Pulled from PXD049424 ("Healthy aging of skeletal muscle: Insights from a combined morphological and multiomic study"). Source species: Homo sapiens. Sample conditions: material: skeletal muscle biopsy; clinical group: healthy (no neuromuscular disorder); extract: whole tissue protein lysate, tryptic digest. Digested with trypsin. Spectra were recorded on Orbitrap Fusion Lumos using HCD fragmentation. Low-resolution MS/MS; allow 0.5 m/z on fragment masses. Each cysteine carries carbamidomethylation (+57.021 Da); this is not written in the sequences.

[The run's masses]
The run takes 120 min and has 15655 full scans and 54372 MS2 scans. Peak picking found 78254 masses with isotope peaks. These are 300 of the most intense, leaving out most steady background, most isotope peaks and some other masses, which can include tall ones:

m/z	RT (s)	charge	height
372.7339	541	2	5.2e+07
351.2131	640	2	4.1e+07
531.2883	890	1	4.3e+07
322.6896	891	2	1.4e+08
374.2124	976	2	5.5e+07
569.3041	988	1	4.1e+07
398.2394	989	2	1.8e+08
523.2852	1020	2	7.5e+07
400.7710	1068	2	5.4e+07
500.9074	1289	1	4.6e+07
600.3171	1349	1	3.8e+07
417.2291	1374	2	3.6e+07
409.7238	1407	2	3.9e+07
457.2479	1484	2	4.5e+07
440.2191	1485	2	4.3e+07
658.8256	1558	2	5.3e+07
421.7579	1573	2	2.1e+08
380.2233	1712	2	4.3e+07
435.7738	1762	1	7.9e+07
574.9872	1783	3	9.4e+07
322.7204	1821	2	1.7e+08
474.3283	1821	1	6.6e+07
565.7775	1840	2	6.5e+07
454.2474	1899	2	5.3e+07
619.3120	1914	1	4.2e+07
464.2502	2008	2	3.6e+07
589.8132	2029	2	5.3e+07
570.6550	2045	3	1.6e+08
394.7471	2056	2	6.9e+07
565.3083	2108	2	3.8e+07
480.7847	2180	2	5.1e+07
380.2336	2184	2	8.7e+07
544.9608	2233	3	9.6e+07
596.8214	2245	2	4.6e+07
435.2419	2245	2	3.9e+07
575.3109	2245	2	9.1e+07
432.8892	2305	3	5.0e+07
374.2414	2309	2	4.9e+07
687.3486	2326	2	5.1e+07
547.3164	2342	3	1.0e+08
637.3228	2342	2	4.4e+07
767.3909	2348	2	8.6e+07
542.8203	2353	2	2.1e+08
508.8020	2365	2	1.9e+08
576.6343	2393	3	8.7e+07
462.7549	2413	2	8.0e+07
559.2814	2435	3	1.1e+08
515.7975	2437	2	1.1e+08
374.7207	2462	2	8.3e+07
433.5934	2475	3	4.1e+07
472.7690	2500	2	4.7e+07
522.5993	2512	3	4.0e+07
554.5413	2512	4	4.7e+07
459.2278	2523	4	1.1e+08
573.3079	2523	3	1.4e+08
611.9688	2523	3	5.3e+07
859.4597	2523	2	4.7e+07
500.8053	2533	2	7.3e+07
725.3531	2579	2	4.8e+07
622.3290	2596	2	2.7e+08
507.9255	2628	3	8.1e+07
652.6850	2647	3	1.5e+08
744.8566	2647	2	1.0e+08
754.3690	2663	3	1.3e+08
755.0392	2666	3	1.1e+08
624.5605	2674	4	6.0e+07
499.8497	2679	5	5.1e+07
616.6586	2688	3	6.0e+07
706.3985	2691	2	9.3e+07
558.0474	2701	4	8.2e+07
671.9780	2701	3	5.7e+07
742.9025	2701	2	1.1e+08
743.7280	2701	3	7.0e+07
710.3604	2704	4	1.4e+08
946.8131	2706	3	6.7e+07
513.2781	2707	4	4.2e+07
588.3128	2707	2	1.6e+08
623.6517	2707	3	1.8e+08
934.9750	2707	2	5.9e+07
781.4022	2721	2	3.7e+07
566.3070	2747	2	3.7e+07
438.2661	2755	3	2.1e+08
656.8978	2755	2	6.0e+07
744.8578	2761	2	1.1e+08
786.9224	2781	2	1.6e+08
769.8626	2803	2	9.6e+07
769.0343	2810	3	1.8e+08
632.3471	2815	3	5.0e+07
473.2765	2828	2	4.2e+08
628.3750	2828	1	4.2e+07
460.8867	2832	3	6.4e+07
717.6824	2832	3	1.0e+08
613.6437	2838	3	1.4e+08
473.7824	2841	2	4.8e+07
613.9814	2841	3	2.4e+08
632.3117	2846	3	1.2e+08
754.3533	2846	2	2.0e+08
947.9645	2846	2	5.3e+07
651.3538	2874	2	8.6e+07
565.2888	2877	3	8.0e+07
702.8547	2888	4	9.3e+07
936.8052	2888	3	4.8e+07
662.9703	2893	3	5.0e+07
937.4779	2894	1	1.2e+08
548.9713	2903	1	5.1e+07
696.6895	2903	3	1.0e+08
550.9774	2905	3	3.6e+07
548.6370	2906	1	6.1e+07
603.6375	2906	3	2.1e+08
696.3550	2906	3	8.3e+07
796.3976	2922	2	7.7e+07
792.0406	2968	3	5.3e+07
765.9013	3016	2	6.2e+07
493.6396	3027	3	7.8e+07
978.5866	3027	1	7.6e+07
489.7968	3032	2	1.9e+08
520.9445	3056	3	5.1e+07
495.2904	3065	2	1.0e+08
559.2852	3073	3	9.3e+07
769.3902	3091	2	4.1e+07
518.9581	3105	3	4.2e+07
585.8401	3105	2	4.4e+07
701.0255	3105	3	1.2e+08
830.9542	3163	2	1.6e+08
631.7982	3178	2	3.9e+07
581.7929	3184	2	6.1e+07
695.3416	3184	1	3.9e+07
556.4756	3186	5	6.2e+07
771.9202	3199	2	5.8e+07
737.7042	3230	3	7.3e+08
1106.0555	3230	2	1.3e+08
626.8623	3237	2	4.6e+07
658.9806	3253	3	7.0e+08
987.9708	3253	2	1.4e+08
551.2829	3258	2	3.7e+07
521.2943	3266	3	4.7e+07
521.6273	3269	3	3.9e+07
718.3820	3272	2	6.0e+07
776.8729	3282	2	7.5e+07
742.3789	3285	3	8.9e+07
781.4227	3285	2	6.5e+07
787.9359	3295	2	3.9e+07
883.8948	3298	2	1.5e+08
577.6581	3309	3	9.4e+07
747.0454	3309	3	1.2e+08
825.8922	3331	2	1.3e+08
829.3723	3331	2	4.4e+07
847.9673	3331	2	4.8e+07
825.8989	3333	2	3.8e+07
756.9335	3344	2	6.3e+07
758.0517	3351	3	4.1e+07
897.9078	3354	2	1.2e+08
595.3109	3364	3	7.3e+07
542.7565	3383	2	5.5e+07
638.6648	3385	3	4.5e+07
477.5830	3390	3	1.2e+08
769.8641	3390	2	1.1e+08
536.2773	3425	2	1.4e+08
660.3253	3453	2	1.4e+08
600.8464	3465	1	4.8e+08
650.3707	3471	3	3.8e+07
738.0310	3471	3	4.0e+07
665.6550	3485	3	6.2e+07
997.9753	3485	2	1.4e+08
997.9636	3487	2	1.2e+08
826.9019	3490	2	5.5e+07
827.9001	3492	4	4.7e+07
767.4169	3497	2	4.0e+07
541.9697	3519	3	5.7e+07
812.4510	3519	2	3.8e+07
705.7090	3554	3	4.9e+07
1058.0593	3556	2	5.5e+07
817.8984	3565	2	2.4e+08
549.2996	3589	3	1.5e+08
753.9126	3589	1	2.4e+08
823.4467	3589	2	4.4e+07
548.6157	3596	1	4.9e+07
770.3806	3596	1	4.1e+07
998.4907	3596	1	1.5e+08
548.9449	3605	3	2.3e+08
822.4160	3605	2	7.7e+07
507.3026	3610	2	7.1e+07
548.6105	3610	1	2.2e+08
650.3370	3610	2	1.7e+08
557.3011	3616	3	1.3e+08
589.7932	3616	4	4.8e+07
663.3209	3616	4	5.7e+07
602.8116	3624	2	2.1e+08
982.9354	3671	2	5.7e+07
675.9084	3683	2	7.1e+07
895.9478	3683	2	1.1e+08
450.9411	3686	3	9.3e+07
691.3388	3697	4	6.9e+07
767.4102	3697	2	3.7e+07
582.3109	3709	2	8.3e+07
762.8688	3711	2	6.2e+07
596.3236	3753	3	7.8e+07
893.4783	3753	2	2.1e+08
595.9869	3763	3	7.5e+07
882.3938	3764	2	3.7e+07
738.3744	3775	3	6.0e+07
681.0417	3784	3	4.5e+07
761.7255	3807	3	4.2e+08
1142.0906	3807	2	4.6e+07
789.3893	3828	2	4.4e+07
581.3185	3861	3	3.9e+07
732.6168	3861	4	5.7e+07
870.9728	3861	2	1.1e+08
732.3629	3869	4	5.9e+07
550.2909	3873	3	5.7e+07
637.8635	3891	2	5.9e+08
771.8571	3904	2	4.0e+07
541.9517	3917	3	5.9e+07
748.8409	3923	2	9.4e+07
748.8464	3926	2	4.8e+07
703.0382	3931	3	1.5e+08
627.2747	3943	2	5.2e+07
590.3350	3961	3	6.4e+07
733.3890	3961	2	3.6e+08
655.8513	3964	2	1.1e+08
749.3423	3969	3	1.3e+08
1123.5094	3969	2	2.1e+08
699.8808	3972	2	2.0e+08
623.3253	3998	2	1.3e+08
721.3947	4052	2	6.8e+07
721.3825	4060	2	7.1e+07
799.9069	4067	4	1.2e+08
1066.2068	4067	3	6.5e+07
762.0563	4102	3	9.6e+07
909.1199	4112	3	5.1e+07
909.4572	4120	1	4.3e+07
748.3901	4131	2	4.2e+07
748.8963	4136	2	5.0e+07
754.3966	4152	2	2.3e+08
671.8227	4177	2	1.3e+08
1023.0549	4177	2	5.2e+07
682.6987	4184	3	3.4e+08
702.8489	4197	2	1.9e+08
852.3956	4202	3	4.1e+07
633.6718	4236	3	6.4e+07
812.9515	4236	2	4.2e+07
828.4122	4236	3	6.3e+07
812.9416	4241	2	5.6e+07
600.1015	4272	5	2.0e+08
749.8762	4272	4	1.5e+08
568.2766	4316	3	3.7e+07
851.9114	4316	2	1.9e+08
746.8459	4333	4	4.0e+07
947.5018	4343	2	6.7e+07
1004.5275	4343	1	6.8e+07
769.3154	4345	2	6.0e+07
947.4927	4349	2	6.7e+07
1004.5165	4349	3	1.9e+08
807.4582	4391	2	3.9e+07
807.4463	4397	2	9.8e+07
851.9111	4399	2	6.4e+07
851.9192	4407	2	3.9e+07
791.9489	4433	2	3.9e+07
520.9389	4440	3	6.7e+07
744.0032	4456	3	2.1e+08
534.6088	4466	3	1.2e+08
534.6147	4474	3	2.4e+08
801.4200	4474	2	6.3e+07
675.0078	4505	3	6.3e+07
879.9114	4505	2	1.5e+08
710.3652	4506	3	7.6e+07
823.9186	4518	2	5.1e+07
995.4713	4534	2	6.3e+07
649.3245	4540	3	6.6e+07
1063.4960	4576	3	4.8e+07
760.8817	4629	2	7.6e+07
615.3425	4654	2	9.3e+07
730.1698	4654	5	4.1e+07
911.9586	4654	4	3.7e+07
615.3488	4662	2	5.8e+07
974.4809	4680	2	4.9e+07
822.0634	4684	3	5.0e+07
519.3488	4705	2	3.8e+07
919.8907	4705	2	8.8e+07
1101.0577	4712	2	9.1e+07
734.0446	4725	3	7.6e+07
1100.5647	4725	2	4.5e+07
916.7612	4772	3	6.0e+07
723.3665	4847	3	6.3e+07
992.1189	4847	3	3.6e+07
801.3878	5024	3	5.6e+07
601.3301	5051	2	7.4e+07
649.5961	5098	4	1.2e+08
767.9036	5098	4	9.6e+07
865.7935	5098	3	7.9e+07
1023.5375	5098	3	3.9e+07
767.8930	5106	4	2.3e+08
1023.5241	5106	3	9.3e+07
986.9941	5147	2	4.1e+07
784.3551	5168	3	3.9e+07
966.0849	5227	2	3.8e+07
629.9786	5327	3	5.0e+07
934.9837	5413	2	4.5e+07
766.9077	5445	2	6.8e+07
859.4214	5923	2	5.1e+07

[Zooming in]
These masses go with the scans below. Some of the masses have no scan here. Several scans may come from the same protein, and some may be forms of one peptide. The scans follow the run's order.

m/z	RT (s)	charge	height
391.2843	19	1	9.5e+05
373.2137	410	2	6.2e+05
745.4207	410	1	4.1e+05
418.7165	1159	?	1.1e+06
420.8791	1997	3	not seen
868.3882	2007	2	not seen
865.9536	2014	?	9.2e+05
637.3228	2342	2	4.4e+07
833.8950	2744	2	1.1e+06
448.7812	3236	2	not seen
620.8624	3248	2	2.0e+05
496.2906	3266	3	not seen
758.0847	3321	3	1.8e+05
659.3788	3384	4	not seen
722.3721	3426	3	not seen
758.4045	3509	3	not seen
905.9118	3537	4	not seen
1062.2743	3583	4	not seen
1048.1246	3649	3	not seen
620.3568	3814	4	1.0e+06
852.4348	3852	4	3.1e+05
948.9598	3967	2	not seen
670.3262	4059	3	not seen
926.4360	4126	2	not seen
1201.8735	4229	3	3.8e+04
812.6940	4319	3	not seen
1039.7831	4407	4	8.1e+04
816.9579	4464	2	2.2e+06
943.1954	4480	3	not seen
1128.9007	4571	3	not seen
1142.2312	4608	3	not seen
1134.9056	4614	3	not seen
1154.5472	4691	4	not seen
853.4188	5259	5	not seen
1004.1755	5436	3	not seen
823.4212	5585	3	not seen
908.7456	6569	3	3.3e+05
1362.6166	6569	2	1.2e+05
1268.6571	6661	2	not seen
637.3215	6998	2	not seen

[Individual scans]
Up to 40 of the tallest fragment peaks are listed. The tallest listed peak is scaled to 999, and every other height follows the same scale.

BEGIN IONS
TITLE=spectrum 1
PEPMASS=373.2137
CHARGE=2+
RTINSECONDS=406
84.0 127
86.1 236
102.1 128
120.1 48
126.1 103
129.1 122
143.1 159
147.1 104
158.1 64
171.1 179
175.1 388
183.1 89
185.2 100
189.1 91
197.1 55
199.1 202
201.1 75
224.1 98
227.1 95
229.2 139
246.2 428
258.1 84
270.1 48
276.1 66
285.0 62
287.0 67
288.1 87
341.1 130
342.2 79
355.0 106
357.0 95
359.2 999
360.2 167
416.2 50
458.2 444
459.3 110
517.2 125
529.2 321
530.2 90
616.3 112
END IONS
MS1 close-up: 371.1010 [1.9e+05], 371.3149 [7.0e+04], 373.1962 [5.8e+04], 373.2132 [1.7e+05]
Annotation: 175.1 -> y1; 246.2 -> y2; 359.2 -> y3; 458.2 -> y4; 529.2 -> y5; 616.3 -> y6; 288.1 -> b3; 158.1 -> y1-NH3; 341.1 -> y3-H2O; 199.1 -> b2-H2O; 270.1 -> b3-H2O; 102.1 -> a1; 189.1 -> a2; 86.1 -> immonium L/I; 360.2 -> y3 iso1; 459.3 -> y4 iso1; 530.2 -> y5 iso1
Possible sequences:
1) ESAVIAR - 99%
From: Myosin-binding protein C, slow-type (MYBPC1, Q00872)

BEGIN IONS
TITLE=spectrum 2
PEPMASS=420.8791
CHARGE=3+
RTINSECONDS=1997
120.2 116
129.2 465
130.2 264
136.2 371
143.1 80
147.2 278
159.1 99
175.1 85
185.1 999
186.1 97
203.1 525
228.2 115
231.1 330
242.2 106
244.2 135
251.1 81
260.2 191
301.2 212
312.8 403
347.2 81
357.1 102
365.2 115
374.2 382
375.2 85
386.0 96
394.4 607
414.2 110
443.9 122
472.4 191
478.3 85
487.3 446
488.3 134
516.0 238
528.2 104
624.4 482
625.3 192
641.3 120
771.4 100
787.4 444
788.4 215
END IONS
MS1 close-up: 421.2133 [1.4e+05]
Annotation: 147.2 -> y1; 260.2 -> y2; 374.2 -> y3; 487.3 -> y4; 244.2 -> y4 2+; 624.4 -> y5; 312.8 -> y5 2+; 787.4 -> y6; 394.4 -> y6 2+; 443.9 -> y7 2+; 472.4 -> y8 2+; 516.0 -> y9 2+; 231.1 -> b2; 242.2 -> y2-H2O; 203.1 -> a2; 357.1 -> b4-H2O or y3-NH3; 136.2 -> immonium Y; 488.3 -> y4 iso1; 625.3 -> y5 iso1; 788.4 -> y6 iso1
Possible sequences:
1) DDSGVYHINLK - 99%
From: Myosin-binding protein C, slow-type (MYBPC1, Q00872)

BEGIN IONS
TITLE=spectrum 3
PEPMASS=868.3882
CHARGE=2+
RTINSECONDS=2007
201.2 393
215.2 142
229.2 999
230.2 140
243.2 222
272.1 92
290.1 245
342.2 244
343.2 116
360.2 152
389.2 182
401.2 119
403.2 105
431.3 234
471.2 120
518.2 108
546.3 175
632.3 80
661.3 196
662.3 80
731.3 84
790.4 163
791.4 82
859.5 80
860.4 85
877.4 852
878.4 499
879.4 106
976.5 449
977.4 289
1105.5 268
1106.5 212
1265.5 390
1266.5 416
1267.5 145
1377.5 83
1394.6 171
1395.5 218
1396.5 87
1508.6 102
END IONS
Annotation: 360.2 -> y3; 431.3 -> y4; 546.3 -> y5; 661.3 -> y6; 790.4 -> y7; 877.4 -> y8; 976.5 -> y9; 1105.5 -> y10; 1265.5 -> y11; 1394.6 -> y12; 229.2 -> b2; 342.2 -> b3; 471.2 -> b4; 1377.5 -> y12-NH3; 201.2 -> a2; 662.3 -> y6 iso1; 791.4 -> y7 iso1; 878.4 -> y8 iso1; 977.4 -> y9 iso1; 1106.5 -> y10 iso1
Possible sequences:
1) VELECEVSEDDANVK - 99%
From: Myosin-binding protein C, slow-type (MYBPC1, Q00872)

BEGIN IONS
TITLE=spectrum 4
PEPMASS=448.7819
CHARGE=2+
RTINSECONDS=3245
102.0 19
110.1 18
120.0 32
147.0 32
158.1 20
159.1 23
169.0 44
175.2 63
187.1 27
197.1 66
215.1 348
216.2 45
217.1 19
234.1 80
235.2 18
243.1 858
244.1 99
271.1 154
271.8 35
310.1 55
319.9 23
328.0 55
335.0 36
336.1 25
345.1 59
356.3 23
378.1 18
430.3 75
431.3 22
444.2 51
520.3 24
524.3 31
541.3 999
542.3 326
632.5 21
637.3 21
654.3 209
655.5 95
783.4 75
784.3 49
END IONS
Annotation: 175.2 -> y1; 345.1 -> y3; 444.2 -> y4; 541.3 -> y5; 271.1 -> y5 2+; 654.3 -> y6; 783.4 -> y7; 243.1 -> b2; 356.3 -> b3; 158.1 -> y1-NH3; 215.1 -> a2; 542.3 -> y5 iso1; 655.5 -> y6 iso1; 784.3 -> y7 iso1
Possible sequences:
1) IEIPVIGR - 90%

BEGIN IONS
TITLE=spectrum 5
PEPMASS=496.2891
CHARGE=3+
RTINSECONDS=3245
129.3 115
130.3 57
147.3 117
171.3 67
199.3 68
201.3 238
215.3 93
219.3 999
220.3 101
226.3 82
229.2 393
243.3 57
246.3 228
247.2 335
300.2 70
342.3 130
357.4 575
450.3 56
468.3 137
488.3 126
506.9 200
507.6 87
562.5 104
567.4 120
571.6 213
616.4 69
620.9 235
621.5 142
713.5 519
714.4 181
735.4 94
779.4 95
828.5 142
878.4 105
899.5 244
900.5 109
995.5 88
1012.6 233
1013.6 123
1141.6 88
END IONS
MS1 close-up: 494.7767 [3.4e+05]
Annotation: 147.3 -> y1; 246.3 -> y2; 488.3 -> y4; 616.4 -> y5; 713.5 -> y6; 357.4 -> y6 2+; 828.5 -> y7; 899.5 -> y8; 450.3 -> y8 2+; 1012.6 -> y9; 506.9 -> y9 2+; 1141.6 -> y10; 571.6 -> y10 2+; 620.9 -> y11 2+; 247.2 -> b2; 621.5 -> b11 2+; 562.5 -> y10-H2O 2+; 219.3 -> a2; 229.2 -> b2-H2O or y2-NH3; 714.4 -> y6 iso1; 900.5 -> y8 iso1; 1013.6 -> y9 iso1
Possible sequences:
1) FVVELADPKLEVK - 99%
From: Myosin-binding protein C, slow-type (MYBPC1, Q00872)

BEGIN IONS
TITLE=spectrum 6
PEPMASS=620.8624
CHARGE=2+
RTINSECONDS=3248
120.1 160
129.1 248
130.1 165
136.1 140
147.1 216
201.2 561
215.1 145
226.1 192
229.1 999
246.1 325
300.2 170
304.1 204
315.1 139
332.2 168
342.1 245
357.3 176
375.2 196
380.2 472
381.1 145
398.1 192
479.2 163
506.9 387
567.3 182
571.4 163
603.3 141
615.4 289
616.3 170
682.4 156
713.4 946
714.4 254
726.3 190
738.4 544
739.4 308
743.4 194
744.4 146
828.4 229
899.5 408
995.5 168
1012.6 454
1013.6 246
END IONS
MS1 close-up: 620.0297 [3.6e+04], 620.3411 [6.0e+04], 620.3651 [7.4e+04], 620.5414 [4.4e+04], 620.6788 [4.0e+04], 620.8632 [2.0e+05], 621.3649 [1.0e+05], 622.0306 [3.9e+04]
Compared with scan 5, the neutral mass is about 246.14 Da lighter. Recurring here: that scan's y5, y6, y6 2+, y7, y8, y9, y9 2+ and y10 2+.
Annotation: 147.1 -> y1; 246.1 -> y2; 375.2 -> y3; 616.3 -> y5; 713.4 -> y6; 357.3 -> y6 2+; 828.4 -> y7; 899.5 -> y8; 1012.6 -> y9; 506.9 -> y9 2+; 571.4 -> y10 2+; 229.1 -> b2; 342.1 -> b3; 995.5 -> b9; 129.1 -> y1-H2O; 201.2 -> a2; 714.4 -> y6 iso1; 1013.6 -> y9 iso1
Possible sequences:
1) VELADPKLEVK - 99%
From: Myosin-binding protein C, slow-type (MYBPC1, Q00872)

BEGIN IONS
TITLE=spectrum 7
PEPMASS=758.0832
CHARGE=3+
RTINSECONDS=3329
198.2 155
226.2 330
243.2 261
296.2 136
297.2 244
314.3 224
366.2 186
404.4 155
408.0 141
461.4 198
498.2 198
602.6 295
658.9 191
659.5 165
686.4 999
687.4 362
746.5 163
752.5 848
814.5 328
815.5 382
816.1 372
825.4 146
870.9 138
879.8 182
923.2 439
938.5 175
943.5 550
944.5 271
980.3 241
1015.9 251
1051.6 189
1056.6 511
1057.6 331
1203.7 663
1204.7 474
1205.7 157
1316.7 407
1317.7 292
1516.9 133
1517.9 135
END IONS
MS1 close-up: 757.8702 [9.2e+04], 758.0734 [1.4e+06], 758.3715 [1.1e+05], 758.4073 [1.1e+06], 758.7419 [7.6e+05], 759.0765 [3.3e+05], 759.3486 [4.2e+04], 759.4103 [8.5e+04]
Annotation: 404.4 -> y4; 461.4 -> y5; 686.4 -> y7; 814.5 -> y8; 408.0 -> y8 2+; 943.5 -> y9; 1056.6 -> y10; 1203.7 -> y11; 602.6 -> y11 2+; 1316.7 -> y12; 658.9 -> y12 2+; 1516.9 -> y14; 815.5 -> y15 2+; 879.8 -> y16 2+; 923.2 -> y17 2+; 980.3 -> y18 2+; 1015.9 -> y19 2+; 243.2 -> b2; 314.3 -> b3; 226.2 -> b2-NH3; 296.2 -> b3-H2O; 297.2 -> b3-NH3; 498.2 -> b5-NH3; 825.4 -> b8-H2O; 938.5 -> b9-H2O; 1051.6 -> b10-H2O; 752.5 -> p-H2O 3+; 687.4 -> y7 iso1; 944.5 -> y9 iso1; 1057.6 -> y10 iso1; 1204.7 -> y11 iso1; 1317.7 -> y12 iso1; 1517.9 -> y14 iso1
Possible sequences:
1) QNANSQLSILFIEKPQGGTVK - 99%
From: Myosin-binding protein C, slow-type (MYBPC1, Q00872)

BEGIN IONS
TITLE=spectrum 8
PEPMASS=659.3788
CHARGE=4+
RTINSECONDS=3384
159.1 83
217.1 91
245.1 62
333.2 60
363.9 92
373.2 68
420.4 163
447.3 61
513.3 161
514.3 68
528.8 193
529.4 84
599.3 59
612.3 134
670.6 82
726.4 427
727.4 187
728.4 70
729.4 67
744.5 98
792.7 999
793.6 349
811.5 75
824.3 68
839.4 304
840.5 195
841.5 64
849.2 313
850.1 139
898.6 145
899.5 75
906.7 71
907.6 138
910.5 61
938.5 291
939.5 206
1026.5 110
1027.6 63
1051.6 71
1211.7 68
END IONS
Annotation: 333.2 -> y2; 1026.5 -> y8; 1211.7 -> y10; 670.6 -> y11 2+; 447.3 -> y11 3+; 792.7 -> y13 2+; 528.8 -> y13 3+; 849.2 -> y14 2+; 898.6 -> y15 2+; 599.3 -> y15 3+; 513.3 -> b5; 612.3 -> b6; 726.4 -> b7; 363.9 -> b7 2+; 839.4 -> b8; 420.4 -> b8 2+; 938.5 -> b9; 1051.6 -> b10; 811.5 -> a8; 910.5 -> a9; 159.1 -> immonium W; 514.3 -> b5 iso1; 727.4 -> b7 iso1; 840.5 -> b8 iso1; 939.5 -> b9 iso1; 1027.6 -> y8 iso1
Possible sequences:
1) RVGEAVNLVIPFQGKPRPELTWK - 99%
From: Myosin-binding protein C, slow-type (MYBPC1, Q00872)

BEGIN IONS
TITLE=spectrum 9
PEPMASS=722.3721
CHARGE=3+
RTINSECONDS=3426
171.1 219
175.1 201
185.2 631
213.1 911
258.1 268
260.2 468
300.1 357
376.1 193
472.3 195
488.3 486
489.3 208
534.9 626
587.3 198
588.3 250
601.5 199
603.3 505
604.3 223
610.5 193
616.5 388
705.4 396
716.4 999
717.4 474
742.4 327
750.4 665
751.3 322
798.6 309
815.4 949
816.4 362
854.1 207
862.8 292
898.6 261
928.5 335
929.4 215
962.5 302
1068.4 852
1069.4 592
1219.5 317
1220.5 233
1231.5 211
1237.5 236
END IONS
Annotation: 175.1 -> y1; 488.3 -> y4; 603.3 -> y5; 716.4 -> y6; 815.4 -> y7; 928.5 -> y8; 587.3 -> b5; 750.4 -> b6; 376.1 -> b6 2+; 962.5 -> b8; 1237.5 -> b11; 610.5 -> b11-H2O 2+; 472.3 -> a4; 489.3 -> y4 iso1; 604.3 -> y5 iso1; 717.4 -> y6 iso1; 751.3 -> b6 iso1; 816.4 -> y7 iso1; 929.4 -> y8 iso1
Possible sequences:
1) IRTESYPDSSTLVIDIAER - 99%
From: Myosin-binding protein C, slow-type (MYBPC1, Q00872)

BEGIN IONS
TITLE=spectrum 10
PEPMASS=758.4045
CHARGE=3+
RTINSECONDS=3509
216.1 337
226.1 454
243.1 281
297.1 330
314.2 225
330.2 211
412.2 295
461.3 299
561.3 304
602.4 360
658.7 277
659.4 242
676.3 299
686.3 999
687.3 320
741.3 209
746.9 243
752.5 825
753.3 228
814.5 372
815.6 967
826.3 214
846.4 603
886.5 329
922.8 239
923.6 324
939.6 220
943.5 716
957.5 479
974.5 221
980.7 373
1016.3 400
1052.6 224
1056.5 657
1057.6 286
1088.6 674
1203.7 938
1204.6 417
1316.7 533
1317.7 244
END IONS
Relative to scan 7, the neutral mass is about 0.96 Da heavier. Shared peaks include scan 7's y11, y11 2+, y12, y12 2+, y15 2+, y17 2+, y18 2+ and y19 2+.
Annotation: 461.3 -> y5; 686.3 -> y7; 814.5 -> y8; 943.5 -> y9; 1056.5 -> y10; 1203.7 -> y11; 602.4 -> y11 2+; 1316.7 -> y12; 658.7 -> y12 2+; 815.6 -> y15 2+; 922.8 -> y17 2+; 980.7 -> y18 2+; 1016.3 -> y19 2+; 243.1 -> b2; 314.2 -> b3; 957.5 -> b9; 330.2 -> y3-NH3; 297.1 -> b3-NH3; 412.2 -> b4-NH3; 826.3 -> b8-H2O; 1052.6 -> b10-H2O; 752.5 -> p-H2O 3+; 687.3 -> y7 iso1; 1057.6 -> y10 iso1; 1204.6 -> y11 iso1; 1317.7 -> y12 iso1
Possible sequences:
1) QNAN(deam)SQLSILFIEKPQGGTVK - 70%
2) QNANSQ(deam)LSILFIEKPQGGTVK - 20%
The fragments leave the site open.
From: Myosin-binding protein C, slow-type (MYBPC1, Q00872)

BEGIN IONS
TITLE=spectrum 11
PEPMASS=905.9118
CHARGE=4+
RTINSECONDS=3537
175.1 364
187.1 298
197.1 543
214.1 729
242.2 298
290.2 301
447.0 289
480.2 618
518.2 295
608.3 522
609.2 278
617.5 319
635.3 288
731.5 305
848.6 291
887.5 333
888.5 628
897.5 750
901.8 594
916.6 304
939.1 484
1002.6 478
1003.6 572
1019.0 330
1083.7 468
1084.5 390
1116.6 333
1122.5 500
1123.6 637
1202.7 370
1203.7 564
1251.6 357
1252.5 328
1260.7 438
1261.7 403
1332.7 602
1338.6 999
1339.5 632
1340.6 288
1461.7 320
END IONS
Annotation: 480.2 -> y3; 608.3 -> y4; 447.0 -> y7 2+; 1122.5 -> y9; 1251.6 -> y10; 1338.6 -> y11; 242.2 -> b2; 635.3 -> b11 2+; 939.1 -> b16-H2O 2+; 1019.0 -> b17-H2O 2+; 214.1 -> a2; 609.2 -> y4 iso1; 1252.5 -> y10 iso1; 1339.5 -> y11 iso1
Possible sequences:
1) QLEDTTAYCGERVELECEVSEDDANVKWFK - 90%
From: Myosin-binding protein C, slow-type (MYBPC1, Q00872)

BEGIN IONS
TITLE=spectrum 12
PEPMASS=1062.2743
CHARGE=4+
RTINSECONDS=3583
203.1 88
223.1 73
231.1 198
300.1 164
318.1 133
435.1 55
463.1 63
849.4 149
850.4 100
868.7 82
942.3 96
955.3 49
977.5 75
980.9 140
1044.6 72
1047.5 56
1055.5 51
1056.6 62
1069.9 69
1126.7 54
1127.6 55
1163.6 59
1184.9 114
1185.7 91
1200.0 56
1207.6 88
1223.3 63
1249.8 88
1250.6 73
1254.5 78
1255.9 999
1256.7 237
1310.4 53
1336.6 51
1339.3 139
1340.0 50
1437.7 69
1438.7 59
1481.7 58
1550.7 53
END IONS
Annotation: 1254.5 -> y12; 1481.7 -> y14; 1069.9 -> y20 2+; 1223.3 -> y34 3+; 1255.9 -> y35 3+; 1339.3 -> y37 3+; 231.1 -> b2; 318.1 -> b3; 1207.6 -> b33 3+; 1249.8 -> y35-H2O 3+; 300.1 -> b3-H2O; 463.1 -> b4-H2O; 849.4 -> b8-H2O; 203.1 -> a2; 1184.9 -> y22 2+ or y33 3+; 850.4 -> b8-H2O iso1
Possible sequences:
1) TESYPDSSTLVIDIAERDDSGVYHINLKNEAGEAHASIK via the M+1 peak - 35%
From: Myosin-binding protein C, slow-type (MYBPC1, Q00872), if the peptide is right

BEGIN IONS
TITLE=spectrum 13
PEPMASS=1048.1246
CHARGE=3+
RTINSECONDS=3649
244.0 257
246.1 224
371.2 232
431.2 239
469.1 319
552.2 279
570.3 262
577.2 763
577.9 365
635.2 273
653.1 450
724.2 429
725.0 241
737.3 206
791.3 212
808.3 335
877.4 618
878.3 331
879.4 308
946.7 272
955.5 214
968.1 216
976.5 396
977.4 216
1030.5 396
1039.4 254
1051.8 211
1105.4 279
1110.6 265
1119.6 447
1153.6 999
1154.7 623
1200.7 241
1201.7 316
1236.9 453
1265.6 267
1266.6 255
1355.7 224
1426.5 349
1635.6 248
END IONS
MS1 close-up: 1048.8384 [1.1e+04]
Against scan 3, the neutral mass is about 1406.59 Da heavier. Recurring here: that scan's y4, y8, y9 and y11. Shifted by that mass: that scan's b2 to 1635.6 (b14 here).
Annotation: 246.1 -> y2; 431.2 -> y4; 877.4 -> y8; 976.5 -> y9; 1265.6 -> y11; 946.7 -> y16 2+; 1039.4 -> y18 2+; 1119.6 -> y19 2+; 1236.9 -> y21 2+; 469.1 -> b4; 570.3 -> b5; 1635.6 -> b14; 1030.5 -> y18-H2O 2+; 1110.6 -> y19-H2O 2+; 552.2 -> b5-H2O; 724.2 -> b7-H2O; 1105.4 -> y10 or b10-NH3; 878.3 -> y8 iso1; 977.4 -> y9 iso1; 1266.6 -> y11 iso1
Possible sequences:
1) (pyro)-QLEDTTAYCGERVELECEVSEDDANVK - 99%
From: Myosin-binding protein C, slow-type (MYBPC1, Q00872)

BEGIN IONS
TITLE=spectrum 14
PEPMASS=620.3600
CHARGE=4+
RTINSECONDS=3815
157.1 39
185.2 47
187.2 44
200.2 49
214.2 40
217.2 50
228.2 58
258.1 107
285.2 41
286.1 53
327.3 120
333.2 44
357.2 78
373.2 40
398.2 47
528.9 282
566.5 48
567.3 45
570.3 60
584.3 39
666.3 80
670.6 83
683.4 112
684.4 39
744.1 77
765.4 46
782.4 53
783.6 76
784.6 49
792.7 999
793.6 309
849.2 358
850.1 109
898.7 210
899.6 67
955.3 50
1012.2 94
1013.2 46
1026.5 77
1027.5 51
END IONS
Compared with scan 8, the neutral mass is about 156.08 Da lighter. Shared peaks include that scan's y2, y8, y11 2+, y13 2+, y13 3+, y14 2+ and y15 2+. Moved by the same mass: that scan's b5 to 357.2 (b4 here), b7 to 570.3 (b6 here), b8 to 683.4 (b7 here), b9 to 782.4 (b8 here).
Annotation: 333.2 -> y2; 1026.5 -> y8; 670.6 -> y11 2+; 744.1 -> y12 2+; 792.7 -> y13 2+; 528.9 -> y13 3+; 849.2 -> y14 2+; 898.7 -> y15 2+; 955.3 -> y16 2+; 1012.2 -> y17 2+; 157.1 -> b2; 286.1 -> b3; 357.2 -> b4; 570.3 -> b6; 683.4 -> b7; 782.4 -> b8; 666.3 -> b7-NH3; 765.4 -> b8-NH3; 258.1 -> a3; 684.4 -> b7 iso1; 1027.5 -> y8 iso1
Possible sequences:
1) VGEAVNLVIPFQGKPRPELTWK - 90%
From: Myosin-binding protein C, slow-type (MYBPC1, Q00872)

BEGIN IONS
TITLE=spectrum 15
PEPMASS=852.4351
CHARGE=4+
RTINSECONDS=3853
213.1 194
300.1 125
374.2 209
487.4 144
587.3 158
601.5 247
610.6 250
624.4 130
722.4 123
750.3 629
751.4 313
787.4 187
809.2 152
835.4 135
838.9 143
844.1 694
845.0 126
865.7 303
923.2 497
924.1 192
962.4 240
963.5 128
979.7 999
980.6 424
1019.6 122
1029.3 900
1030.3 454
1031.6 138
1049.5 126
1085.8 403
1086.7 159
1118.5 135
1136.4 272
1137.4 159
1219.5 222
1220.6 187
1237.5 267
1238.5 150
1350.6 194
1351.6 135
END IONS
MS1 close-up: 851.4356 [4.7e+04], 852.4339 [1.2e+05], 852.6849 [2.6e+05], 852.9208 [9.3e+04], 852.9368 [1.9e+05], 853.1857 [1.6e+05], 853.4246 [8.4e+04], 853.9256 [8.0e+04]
Compared with scan 9, the neutral mass is about 1241.62 Da heavier. The peaks in common include that scan's b5, b6, b8 and b11.
Annotation: 374.2 -> y3; 487.4 -> y4; 624.4 -> y5; 787.4 -> y6; 809.2 -> y14 2+; 865.7 -> y15 2+; 923.2 -> y16 2+; 979.7 -> y17 2+; 1029.3 -> y18 2+; 1085.8 -> y19 2+; 587.3 -> b5; 750.3 -> b6; 962.4 -> b8; 1049.5 -> b9; 1237.5 -> b11; 1350.6 -> b12; 1118.5 -> b10-H2O; 1219.5 -> b11-H2O; 722.4 -> a6; 1136.4 -> y20 2+ or b10; 751.4 -> b6 iso1; 963.5 -> b8 iso1; 1238.5 -> b11 iso1; 1351.6 -> b12 iso1
Possible sequences:
1) IRTESYPDSSTLVIDIAERDDSGVYHINLK - 99%
From: Myosin-binding protein C, slow-type (MYBPC1, Q00872)

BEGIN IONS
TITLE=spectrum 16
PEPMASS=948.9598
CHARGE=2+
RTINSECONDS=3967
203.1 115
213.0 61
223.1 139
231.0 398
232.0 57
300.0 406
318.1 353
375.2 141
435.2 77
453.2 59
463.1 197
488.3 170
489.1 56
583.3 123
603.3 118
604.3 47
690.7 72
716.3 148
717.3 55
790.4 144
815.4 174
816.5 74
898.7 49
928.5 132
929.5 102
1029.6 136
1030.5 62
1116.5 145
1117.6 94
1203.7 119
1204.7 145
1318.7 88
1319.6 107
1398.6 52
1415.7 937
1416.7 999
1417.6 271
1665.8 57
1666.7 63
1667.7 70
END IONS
Annotation: 375.2 -> y3; 488.3 -> y4; 603.3 -> y5; 716.3 -> y6; 815.4 -> y7; 928.5 -> y8; 1029.6 -> y9; 1116.5 -> y10; 1203.7 -> y11; 1318.7 -> y12; 1415.7 -> y13; 1665.8 -> y15; 231.0 -> b2; 318.1 -> b3; 1398.6 -> y13-NH3; 213.0 -> b2-H2O; 300.0 -> b3-H2O; 463.1 -> b4-H2O; 203.1 -> a2; 453.2 -> a4; 489.1 -> y4 iso1; 604.3 -> y5 iso1; 717.3 -> y6 iso1; 816.5 -> y7 iso1; 1030.5 -> y9 iso1; 1117.6 -> y10 iso1; 1416.7 -> y13 iso1; 1666.7 -> y15 iso1
Possible sequences:
1) TESYPDSSTLVIDIAER via the M+1 peak - 35%
From: Myosin-binding protein C, slow-type (MYBPC1, Q00872), if the peptide is right

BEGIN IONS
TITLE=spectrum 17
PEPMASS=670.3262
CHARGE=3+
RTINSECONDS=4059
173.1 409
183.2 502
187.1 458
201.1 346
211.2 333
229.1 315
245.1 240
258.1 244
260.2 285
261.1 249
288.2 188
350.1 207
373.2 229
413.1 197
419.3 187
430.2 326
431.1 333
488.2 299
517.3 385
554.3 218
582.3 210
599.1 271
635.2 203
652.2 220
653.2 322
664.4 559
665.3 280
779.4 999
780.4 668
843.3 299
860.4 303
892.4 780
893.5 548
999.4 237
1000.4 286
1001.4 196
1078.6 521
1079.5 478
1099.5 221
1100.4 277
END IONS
Annotation: 260.2 -> y2; 373.2 -> y3; 187.1 -> y3 2+; 430.2 -> y4; 517.3 -> y5; 664.4 -> y6; 779.4 -> y7; 892.4 -> y8; 1078.6 -> y10; 245.1 -> b2; 431.1 -> b4; 488.2 -> b5; 860.4 -> b8; 413.1 -> b4-H2O; 599.1 -> b6-NH3; 843.3 -> b8-NH3; 1099.5 -> b11-H2O; 1100.4 -> b11-NH3; 665.3 -> y6 iso1; 893.5 -> y8 iso1
Possible sequences:
1) R(cit)SGEGQEDAGELDFSGLLK - 90%
From: Myosin-binding protein C, slow-type (MYBPC1, Q00872)

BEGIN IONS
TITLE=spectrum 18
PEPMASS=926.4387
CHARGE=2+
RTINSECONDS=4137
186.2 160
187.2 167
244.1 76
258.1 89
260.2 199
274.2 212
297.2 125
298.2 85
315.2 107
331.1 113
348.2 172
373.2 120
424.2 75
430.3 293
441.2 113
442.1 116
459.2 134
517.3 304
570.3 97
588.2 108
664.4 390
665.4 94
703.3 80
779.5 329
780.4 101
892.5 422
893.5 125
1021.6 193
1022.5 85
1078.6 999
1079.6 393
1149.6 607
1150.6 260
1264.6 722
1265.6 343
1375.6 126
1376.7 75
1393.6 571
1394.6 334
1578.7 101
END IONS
Against scan 17, the neutral mass is about 157.09 Da lighter. The peaks in common include that scan's y2, y3, y4, y5, y6, y7, y8 and y10. Moved by the same mass: scan 17's b4 to 274.2 (b3 here), b5 to 331.1 (b4 here), b8 to 703.3 (b7 here).
Annotation: 260.2 -> y2; 373.2 -> y3; 430.3 -> y4; 517.3 -> y5; 664.4 -> y6; 779.5 -> y7; 892.5 -> y8; 1021.6 -> y9; 1078.6 -> y10; 1149.6 -> y11; 1264.6 -> y12; 1393.6 -> y13; 1578.7 -> y15; 274.2 -> b3; 331.1 -> b4; 459.2 -> b5; 588.2 -> b6; 703.3 -> b7; 1375.6 -> y13-H2O; 441.2 -> b5-H2O; 442.1 -> b5-NH3; 570.3 -> b6-H2O; 665.4 -> y6 iso1; 780.4 -> y7 iso1; 893.5 -> y8 iso1; 1022.5 -> y9 iso1; 1079.6 -> y10 iso1; 1150.6 -> y11 iso1; 1265.6 -> y12 iso1; 1394.6 -> y13 iso1
Possible sequences:
1) SGEGQEDAGELDFSGLLK - 99%
From: Myosin-binding protein C, slow-type (MYBPC1, Q00872)

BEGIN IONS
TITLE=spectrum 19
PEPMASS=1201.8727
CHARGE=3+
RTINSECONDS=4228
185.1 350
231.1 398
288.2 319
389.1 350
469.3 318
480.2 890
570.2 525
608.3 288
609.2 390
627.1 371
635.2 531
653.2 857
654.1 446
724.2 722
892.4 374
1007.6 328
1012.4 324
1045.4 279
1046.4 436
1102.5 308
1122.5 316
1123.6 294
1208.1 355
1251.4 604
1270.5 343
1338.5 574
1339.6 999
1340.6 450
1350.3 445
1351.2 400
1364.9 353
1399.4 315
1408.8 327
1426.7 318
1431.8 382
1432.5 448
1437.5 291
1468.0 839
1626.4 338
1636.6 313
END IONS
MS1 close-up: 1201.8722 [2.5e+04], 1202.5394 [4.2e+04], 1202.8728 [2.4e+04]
Relative to scan 11, this peptide measures about 17.02 Da lighter. Shared peaks include that scan's y3, y4, y9 and y11.
Annotation: 480.2 -> y3; 608.3 -> y4; 892.4 -> y7; 1007.6 -> y8; 1122.5 -> y9; 1338.5 -> y11; 1437.5 -> y12; 1270.5 -> y21 2+; 1350.3 -> y22 2+; 1431.8 -> y23 2+; 1012.4 -> y25 3+; 1045.4 -> y26 3+; 570.2 -> b5; 1251.4 -> b11; 653.2 -> b6-H2O; 724.2 -> b7-H2O; 654.1 -> b6-H2O iso1
Possible sequences:
1) (pyro)-QLEDTTAYCGERVELECEVSEDDANVKWFK - 90%
From: Myosin-binding protein C, slow-type (MYBPC1, Q00872)

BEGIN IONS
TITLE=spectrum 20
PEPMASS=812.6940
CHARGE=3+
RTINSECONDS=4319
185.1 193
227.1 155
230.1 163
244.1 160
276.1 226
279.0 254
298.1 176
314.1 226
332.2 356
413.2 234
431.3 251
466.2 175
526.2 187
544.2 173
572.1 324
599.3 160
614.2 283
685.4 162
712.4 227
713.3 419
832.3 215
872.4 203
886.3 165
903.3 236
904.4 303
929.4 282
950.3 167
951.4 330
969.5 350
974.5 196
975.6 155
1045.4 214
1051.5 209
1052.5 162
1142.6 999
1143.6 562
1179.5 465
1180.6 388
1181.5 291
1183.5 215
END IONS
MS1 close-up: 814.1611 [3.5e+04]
Annotation: 332.2 -> y3; 431.3 -> y4; 544.2 -> y5; 974.5 -> y8; 1045.4 -> y9; 1142.6 -> y10; 572.1 -> y10 2+; 832.3 -> b8; 903.3 -> b9; 244.1 -> y2-NH3; 413.2 -> y4-H2O; 712.4 -> y6-H2O; 614.2 -> b6-H2O; 886.3 -> b9-NH3; 314.1 -> b3-NH3 or y3-H2O; 975.6 -> y8 iso1; 1143.6 -> y10 iso1
Possible sequences:
1) QSDEN(deam)GEAAYDLPAEDWIVANK - 85%
From: Myosin-binding protein C, slow-type (MYBPC1, Q00872)

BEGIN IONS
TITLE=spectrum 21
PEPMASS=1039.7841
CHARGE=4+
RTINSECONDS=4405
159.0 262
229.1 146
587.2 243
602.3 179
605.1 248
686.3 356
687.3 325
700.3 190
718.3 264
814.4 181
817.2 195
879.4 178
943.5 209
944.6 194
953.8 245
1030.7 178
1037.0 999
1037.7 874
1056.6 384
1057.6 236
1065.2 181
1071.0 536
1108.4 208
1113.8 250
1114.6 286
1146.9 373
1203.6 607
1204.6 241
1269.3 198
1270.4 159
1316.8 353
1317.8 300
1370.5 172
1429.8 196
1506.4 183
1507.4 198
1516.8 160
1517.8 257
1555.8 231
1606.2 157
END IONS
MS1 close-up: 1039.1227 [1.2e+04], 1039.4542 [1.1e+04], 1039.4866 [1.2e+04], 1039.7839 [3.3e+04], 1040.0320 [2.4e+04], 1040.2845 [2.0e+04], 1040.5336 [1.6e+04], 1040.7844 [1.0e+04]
Annotation: 686.3 -> y7; 814.4 -> y8; 943.5 -> y9; 1056.6 -> y10; 1203.6 -> y11; 602.3 -> y11 2+; 1316.8 -> y12; 1429.8 -> y13; 1516.8 -> y14; 1506.4 -> y28 2+; 1037.0 -> y29 3+; 1071.0 -> y30 3+; 1113.8 -> y31 3+; 1146.9 -> y32 3+; 605.1 -> b5; 718.3 -> b6; 229.1 -> y2-NH3; 587.2 -> b5-H2O; 700.3 -> b6-H2O; 159.0 -> immonium W; 1057.6 -> y10 iso1; 1204.6 -> y11 iso1; 1317.8 -> y12 iso1
Possible sequences:
1) DSDWTLVETPPGEEQAKQNANSQLSILFIEKPQGGTVK via the M+1 peak - 85%
From: a variant or close relative of Myosin-binding protein C, slow-type (MYBPC1, Q00872)

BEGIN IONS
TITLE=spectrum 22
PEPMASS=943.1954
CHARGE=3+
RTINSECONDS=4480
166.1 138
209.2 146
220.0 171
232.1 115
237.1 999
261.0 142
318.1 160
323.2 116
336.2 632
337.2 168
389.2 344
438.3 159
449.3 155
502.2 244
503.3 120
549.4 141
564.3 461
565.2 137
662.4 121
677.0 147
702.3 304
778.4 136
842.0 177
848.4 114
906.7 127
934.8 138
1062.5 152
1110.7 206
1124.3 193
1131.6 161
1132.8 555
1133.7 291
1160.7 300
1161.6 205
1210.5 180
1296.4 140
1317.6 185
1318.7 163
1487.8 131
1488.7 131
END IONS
Annotation: 261.0 -> y2; 318.1 -> y3; 389.2 -> y4; 502.2 -> y5; 702.3 -> y7; 1131.6 -> y11; 1317.6 -> y13; 1487.8 -> y15; 1132.8 -> y22 2+; 1296.4 -> y25 2+; 237.1 -> b2; 336.2 -> b3; 449.3 -> b4; 564.3 -> b5; 906.7 -> b17 2+; 220.0 -> b2-NH3; 209.2 -> a2; 565.2 -> b5 iso1; 1318.7 -> y13 iso1; 1488.7 -> y15 iso1
Possible sequences:
1) VHVIDPPKIILDGLDADNTVTVIAGNK - 99%
From: Myosin-binding protein C, slow-type (MYBPC1, Q00872)

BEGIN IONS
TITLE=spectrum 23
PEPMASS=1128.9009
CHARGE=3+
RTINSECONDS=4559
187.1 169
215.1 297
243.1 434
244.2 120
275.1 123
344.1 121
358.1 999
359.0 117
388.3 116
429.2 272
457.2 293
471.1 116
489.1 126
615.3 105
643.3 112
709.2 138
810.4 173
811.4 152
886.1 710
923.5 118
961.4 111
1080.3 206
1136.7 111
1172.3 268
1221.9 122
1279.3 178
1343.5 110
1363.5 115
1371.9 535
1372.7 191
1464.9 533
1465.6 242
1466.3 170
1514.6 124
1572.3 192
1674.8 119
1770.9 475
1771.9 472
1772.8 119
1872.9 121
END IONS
Annotation: 275.1 -> y2; 388.3 -> y3; 489.1 -> y4; 709.2 -> y6; 810.4 -> y7; 923.5 -> y8; 1770.9 -> y17; 886.1 -> y17 2+; 1080.3 -> y20 2+; 1136.7 -> y21 2+; 1172.3 -> y22 2+; 1221.9 -> y23 2+; 1343.5 -> y25 2+; 1371.9 -> y26 2+; 1464.9 -> y27 2+; 1514.6 -> y28 2+; 243.1 -> b2; 358.1 -> b3; 457.2 -> b4; 643.3 -> b5; 215.1 -> a2; 429.2 -> a4; 615.3 -> a5; 359.0 -> b3 iso1; 1771.9 -> y17 iso1
Possible sequences:
1) IEDVWGENVALTWTPPKDD(-h2o)GNAAITGYTIQK - 40%
2) IEDVWGENVALTWTPPKD(-h2o)DGNAAITGYTIQK - 40%
The fragments leave the site open.
From: Myosin-binding protein C, slow-type (MYBPC1, Q00872)

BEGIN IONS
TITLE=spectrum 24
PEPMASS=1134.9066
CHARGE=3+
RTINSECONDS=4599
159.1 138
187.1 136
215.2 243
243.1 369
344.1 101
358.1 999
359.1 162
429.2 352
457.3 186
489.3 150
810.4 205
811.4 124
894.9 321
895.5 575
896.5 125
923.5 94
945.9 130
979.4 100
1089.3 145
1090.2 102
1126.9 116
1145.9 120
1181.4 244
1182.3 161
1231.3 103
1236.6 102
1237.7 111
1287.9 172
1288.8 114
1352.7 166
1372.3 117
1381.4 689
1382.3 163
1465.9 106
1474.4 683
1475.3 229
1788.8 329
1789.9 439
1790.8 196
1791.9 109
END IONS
Annotation: 489.3 -> y4; 810.4 -> y7; 923.5 -> y8; 1236.6 -> y12; 1788.8 -> y17; 894.9 -> y17 2+; 945.9 -> y18 2+; 1089.3 -> y20 2+; 1145.9 -> y21 2+; 1181.4 -> y22 2+; 1287.9 -> y24 2+; 243.1 -> b2; 358.1 -> b3; 457.3 -> b4; 215.2 -> a2; 429.2 -> a4; 159.1 -> immonium W; 359.1 -> b3 iso1; 811.4 -> y7 iso1; 1789.9 -> y17 iso1
Possible sequences:
1) IEDVWGENVALTWTPPKDDGNAAITGYTIQK - 90%
From: Myosin-binding protein C, slow-type (MYBPC1, Q00872)

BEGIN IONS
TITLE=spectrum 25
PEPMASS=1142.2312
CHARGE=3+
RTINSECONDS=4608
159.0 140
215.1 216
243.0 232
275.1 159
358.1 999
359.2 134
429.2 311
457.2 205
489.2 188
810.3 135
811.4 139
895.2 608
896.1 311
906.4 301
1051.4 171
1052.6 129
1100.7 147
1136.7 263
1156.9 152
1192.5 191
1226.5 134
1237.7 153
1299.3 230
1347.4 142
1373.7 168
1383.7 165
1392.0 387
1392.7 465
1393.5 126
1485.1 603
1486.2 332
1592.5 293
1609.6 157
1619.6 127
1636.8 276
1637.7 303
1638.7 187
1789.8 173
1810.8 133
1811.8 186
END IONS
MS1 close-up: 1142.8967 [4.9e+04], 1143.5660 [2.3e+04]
Annotation: 275.1 -> y2; 489.2 -> y4; 810.3 -> y7; 1373.7 -> y13; 1810.8 -> y17; 1156.9 -> y21 2+; 1192.5 -> y22 2+; 1392.0 -> y26 2+; 1485.1 -> y27 2+; 243.0 -> b2; 358.1 -> b3; 457.2 -> b4; 1226.5 -> b11; 811.4 -> b7-H2O; 215.1 -> a2; 429.2 -> a4; 906.4 -> y17 2+ or y8-NH3; 159.0 -> immonium W; 359.2 -> b3 iso1
Possible sequences:
1) IEDVWGENVALTWTPPKDDGNAAITGYTIQK with a sodium ion in place of a proton (+21.982 Da) (unlocalised) - 40%
From: Myosin-binding protein C, slow-type (MYBPC1, Q00872), if the peptide is right

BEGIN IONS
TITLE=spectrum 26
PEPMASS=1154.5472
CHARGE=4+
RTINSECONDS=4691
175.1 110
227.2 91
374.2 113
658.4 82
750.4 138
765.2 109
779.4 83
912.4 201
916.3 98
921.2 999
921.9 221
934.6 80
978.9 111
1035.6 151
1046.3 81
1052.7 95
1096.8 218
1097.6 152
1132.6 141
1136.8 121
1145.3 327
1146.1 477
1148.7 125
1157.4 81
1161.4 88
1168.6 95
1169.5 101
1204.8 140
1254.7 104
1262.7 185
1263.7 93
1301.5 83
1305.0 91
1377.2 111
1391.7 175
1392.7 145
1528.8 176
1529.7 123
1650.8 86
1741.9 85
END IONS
Annotation: 1169.5 -> y10; 1254.7 -> y22 2+; 978.9 -> y25 3+; 227.2 -> b2; 374.2 -> b3; 1528.8 -> b26 2+; 1052.7 -> y9-H2O; 1168.6 -> y20 2+ or b20 2+
Possible sequences:
1) ILFINNCQMTDDSEYYVTAGDEKCSTELFVREPPIMVTK via the M+1 peak - 55%
From: Myosin-binding protein C, slow-type (MYBPC1, Q00872), if the peptide is right

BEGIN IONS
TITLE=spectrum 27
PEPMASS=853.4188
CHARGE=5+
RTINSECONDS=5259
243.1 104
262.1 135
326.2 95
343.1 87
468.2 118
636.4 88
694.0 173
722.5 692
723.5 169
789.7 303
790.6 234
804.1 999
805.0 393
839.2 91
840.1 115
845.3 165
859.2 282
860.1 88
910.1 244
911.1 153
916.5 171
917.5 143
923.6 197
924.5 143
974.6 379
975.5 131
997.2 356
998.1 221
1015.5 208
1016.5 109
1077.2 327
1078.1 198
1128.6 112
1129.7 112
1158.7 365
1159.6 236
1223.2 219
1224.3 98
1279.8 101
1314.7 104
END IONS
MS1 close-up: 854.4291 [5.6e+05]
Annotation: 262.1 -> y2; 845.3 -> y7; 916.5 -> y8; 1015.5 -> y9; 1128.6 -> y10; 1314.7 -> y11; 859.2 -> y15 2+; 923.6 -> y16 2+; 997.2 -> y17 2+; 1077.2 -> y18 2+; 1223.2 -> y20 2+; 1279.8 -> y21 2+; 343.1 -> b2; 636.4 -> b12 2+; 694.0 -> b13 2+; 722.5 -> b14 2+; 804.1 -> b15 2+; 910.1 -> b17 2+; 974.6 -> b18 2+; 326.2 -> b2-NH3; 1158.7 -> y19 2+ or b11; 1016.5 -> y9 iso1
Possible sequences:
1) WRPPDHIGAAGLDGYVLEYCFEGTEDWIVANKDLIDK - 99%
From: a variant or close relative of Myosin-binding protein C, slow-type (MYBPC1, Q00872)

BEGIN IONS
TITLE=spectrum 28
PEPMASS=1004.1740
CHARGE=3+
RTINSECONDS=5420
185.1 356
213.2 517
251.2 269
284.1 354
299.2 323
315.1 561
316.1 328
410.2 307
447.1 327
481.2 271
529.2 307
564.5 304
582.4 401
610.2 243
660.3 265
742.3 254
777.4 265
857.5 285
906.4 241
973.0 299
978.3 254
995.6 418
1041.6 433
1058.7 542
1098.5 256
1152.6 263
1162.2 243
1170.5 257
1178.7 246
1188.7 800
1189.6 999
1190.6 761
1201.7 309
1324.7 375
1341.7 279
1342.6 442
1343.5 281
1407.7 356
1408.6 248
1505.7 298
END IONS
Annotation: 315.1 -> y3; 529.2 -> y5; 742.3 -> y7; 1188.7 -> y11; 1505.7 -> y14; 1342.6 -> y25 2+; 213.2 -> b2; 582.4 -> b6; 1341.7 -> b13; 410.2 -> y4-H2O; 1170.5 -> y11-H2O; 1098.5 -> y20-H2O 2+; 1152.6 -> b11-NH3; 1324.7 -> b13-NH3; 185.1 -> a2
Possible sequences:
1) LVIANALTEDEGDYVFAPDAYNVTLPAK via the M+1 peak - 45%
2) LVIANALTEDEGDYVFAPDAYN(deam)VTLPAK - 30%
From: Myosin-binding protein C, slow-type (MYBPC1, Q00872), if the peptide is right

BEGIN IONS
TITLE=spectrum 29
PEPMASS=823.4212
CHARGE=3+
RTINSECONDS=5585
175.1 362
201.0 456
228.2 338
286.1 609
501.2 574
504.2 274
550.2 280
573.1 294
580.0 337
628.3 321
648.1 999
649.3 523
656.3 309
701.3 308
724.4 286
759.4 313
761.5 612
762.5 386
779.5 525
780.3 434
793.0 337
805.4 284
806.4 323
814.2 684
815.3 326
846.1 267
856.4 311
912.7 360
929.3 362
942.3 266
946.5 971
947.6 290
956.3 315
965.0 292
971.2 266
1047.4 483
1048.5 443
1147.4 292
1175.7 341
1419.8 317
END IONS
Annotation: 175.1 -> y1; 501.2 -> y5; 648.1 -> y6; 761.5 -> y7; 946.5 -> y9; 1047.4 -> y10; 1175.7 -> y11; 286.1 -> b3; 628.3 -> b7; 1147.4 -> b23 2+ or b12-H2O; 649.3 -> y6 iso1; 762.5 -> y7 iso1; 947.6 -> y9 iso1
Possible sequences:
1) GLDLN(deam)GGPDDPLQQTGQLFGGLVR - 80%
From: Band 3 anion transport protein (SLC4A1, P02730), if the peptide is right

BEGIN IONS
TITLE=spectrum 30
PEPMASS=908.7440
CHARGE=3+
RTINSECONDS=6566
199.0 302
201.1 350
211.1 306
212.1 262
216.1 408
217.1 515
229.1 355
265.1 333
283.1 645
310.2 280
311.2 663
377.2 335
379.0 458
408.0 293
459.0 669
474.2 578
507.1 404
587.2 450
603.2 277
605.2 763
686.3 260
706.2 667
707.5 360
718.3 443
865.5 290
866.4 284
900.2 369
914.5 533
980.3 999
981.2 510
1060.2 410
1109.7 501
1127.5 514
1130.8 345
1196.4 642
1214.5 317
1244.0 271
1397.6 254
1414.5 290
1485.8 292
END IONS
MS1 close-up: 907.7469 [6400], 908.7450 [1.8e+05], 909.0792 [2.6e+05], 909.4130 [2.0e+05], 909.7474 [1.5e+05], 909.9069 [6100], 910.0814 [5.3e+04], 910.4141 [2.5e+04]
Annotation: 283.1 -> y2; 706.2 -> y6; 311.2 -> b3; 474.2 -> b4; 603.2 -> b5; 718.3 -> b6; 865.5 -> b7; 980.3 -> b8; 1127.5 -> b9; 1214.5 -> b10; 1414.5 -> b12; 707.5 -> b12 2+; 1196.4 -> b10-H2O; 981.2 -> b8 iso1
Possible sequences:
1) NPVYEDFDFSEAPMFTQPLVNTY - 99%
From: Myosin-binding protein C, slow-type (MYBPC1, Q00872)

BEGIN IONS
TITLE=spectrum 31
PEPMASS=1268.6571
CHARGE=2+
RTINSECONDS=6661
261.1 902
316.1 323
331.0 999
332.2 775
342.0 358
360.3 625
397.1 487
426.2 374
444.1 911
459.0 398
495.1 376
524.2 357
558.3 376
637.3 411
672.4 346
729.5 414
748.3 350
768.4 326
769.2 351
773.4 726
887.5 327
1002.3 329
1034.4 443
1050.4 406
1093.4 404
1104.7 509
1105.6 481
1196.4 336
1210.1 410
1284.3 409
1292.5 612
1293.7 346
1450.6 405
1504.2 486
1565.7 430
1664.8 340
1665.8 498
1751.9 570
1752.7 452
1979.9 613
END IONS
Annotation: 261.1 -> y2; 360.3 -> y3; 459.0 -> y4; 887.5 -> y8; 1034.4 -> y9; 1450.6 -> y13; 1565.7 -> y14; 1664.8 -> y15; 1751.9 -> y16; 1979.9 -> y18; 331.0 -> b3; 444.1 -> b4; 672.4 -> b6; 342.0 -> y3-H2O; 426.2 -> b4-H2O; 768.4 -> b7-NH3
Possible sequences:
1) MAQLLDLSVDESEAFLSN(deam)LVVNK - 35%
From: 26S proteasome non-ATPase regulatory subunit 12 (PSMD12, O00232), if the peptide is right

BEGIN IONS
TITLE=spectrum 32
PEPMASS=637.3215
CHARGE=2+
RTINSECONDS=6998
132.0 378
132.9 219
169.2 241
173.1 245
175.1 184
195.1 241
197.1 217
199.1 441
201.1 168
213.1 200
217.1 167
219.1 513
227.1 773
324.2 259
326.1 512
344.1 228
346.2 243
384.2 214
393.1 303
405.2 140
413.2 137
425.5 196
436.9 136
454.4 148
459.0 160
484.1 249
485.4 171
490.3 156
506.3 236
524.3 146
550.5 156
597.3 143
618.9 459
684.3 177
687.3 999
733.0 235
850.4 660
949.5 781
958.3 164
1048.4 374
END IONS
Annotation: 132.0 -> y1; 219.1 -> y2; 324.2 -> b3; 484.1 -> b4; 597.3 -> b5; 684.3 -> b6; 201.1 -> y2-H2O; 197.1 -> a2
Possible sequences:
1) (pyro)-QIVCISEEISL - 90%
From: Prostaglandin reductase 2 (PTGR2, Q8N8N7)

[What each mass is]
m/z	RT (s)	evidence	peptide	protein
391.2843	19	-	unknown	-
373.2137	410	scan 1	ESAVIAR	MYBPC1
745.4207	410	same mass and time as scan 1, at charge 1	ESAVIAR	MYBPC1
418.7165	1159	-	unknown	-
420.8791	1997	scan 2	DDSGVYHINLK	MYBPC1
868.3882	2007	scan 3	VELECEVSEDDANVK	MYBPC1
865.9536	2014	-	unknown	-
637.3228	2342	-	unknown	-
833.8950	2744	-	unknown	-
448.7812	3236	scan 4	IEIPVIGR	-
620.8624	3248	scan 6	VELADPKLEVK	MYBPC1
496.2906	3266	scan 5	FVVELADPKLEVK	MYBPC1
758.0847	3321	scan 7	QNANSQLSILFIEKPQGGTVK	MYBPC1
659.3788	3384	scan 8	RVGEAVNLVIPFQGKPRPELTWK	MYBPC1
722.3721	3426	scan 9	IRTESYPDSSTLVIDIAER	MYBPC1
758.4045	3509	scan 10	QNAN(deam)SQLSILFIEKPQGGTVK (site uncertain)	MYBPC1
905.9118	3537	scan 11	QLEDTTAYCGERVELECEVSEDDANVKWFK	MYBPC1
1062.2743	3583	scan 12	TESYPDSSTLVIDIAERDDSGVYHINLKNEAGEAHASIK via the M+1 peak (only a guess)	MYBPC1, if the peptide is right
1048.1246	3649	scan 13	(pyro)-QLEDTTAYCGERVELECEVSEDDANVK	MYBPC1
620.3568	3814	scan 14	VGEAVNLVIPFQGKPRPELTWK	MYBPC1
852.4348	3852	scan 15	IRTESYPDSSTLVIDIAERDDSGVYHINLK	MYBPC1
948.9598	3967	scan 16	TESYPDSSTLVIDIAER via the M+1 peak (only a guess)	MYBPC1, if the peptide is right
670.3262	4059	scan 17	R(cit)SGEGQEDAGELDFSGLLK	MYBPC1
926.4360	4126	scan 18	SGEGQEDAGELDFSGLLK	MYBPC1
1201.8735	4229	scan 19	(pyro)-QLEDTTAYCGERVELECEVSEDDANVKWFK	MYBPC1
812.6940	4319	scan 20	QSDEN(deam)GEAAYDLPAEDWIVANK	MYBPC1
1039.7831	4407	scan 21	DSDWTLVETPPGEEQAKQNANSQLSILFIEKPQGGTVK via the M+1 peak	a variant or close relative of MYBPC1
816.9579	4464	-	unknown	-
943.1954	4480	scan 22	VHVIDPPKIILDGLDADNTVTVIAGNK	MYBPC1
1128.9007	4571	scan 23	IEDVWGENVALTWTPPKDD(-h2o)GNAAITGYTIQK (site uncertain)	MYBPC1
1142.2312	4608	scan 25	IEDVWGENVALTWTPPKDDGNAAITGYTIQK and a sodium ion in place of a proton (+21.982 Da), position not fixed by the fragments (only a guess)	MYBPC1, if the peptide is right
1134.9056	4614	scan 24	IEDVWGENVALTWTPPKDDGNAAITGYTIQK	MYBPC1
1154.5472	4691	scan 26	ILFINNCQMTDDSEYYVTAGDEKCSTELFVREPPIMVTK via the M+1 peak (uncertain)	MYBPC1, if the peptide is right
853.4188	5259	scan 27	WRPPDHIGAAGLDGYVLEYCFEGTEDWIVANKDLIDK	a variant or close relative of MYBPC1
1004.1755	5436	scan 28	LVIANALTEDEGDYVFAPDAYNVTLPAK via the M+1 peak (only a guess)	MYBPC1, if the peptide is right
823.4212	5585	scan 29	GLDLN(deam)GGPDDPLQQTGQLFGGLVR (uncertain)	SLC4A1, if the peptide is right
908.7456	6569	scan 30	NPVYEDFDFSEAPMFTQPLVNTY	MYBPC1
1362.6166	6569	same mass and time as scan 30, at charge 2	NPVYEDFDFSEAPMFTQPLVNTY	MYBPC1
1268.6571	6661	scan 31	MAQLLDLSVDESEAFLSN(deam)LVVNK (only a guess)	PSMD12, if the peptide is right
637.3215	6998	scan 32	(pyro)-QIVCISEEISL	PTGR2

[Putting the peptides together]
- Scans 1, 2, 3, 5, 6, 7, 8, 9, 10, 11, 13, 14, 15, 17, 18, 19, 20, 21, 22, 23, 24, 27 and 30: 20 peptides of Myosin-binding protein C, slow-type (MYBPC1, Q00872) or of its close relatives. Scans 12, 16, 25, 26 and 28 may belong here too.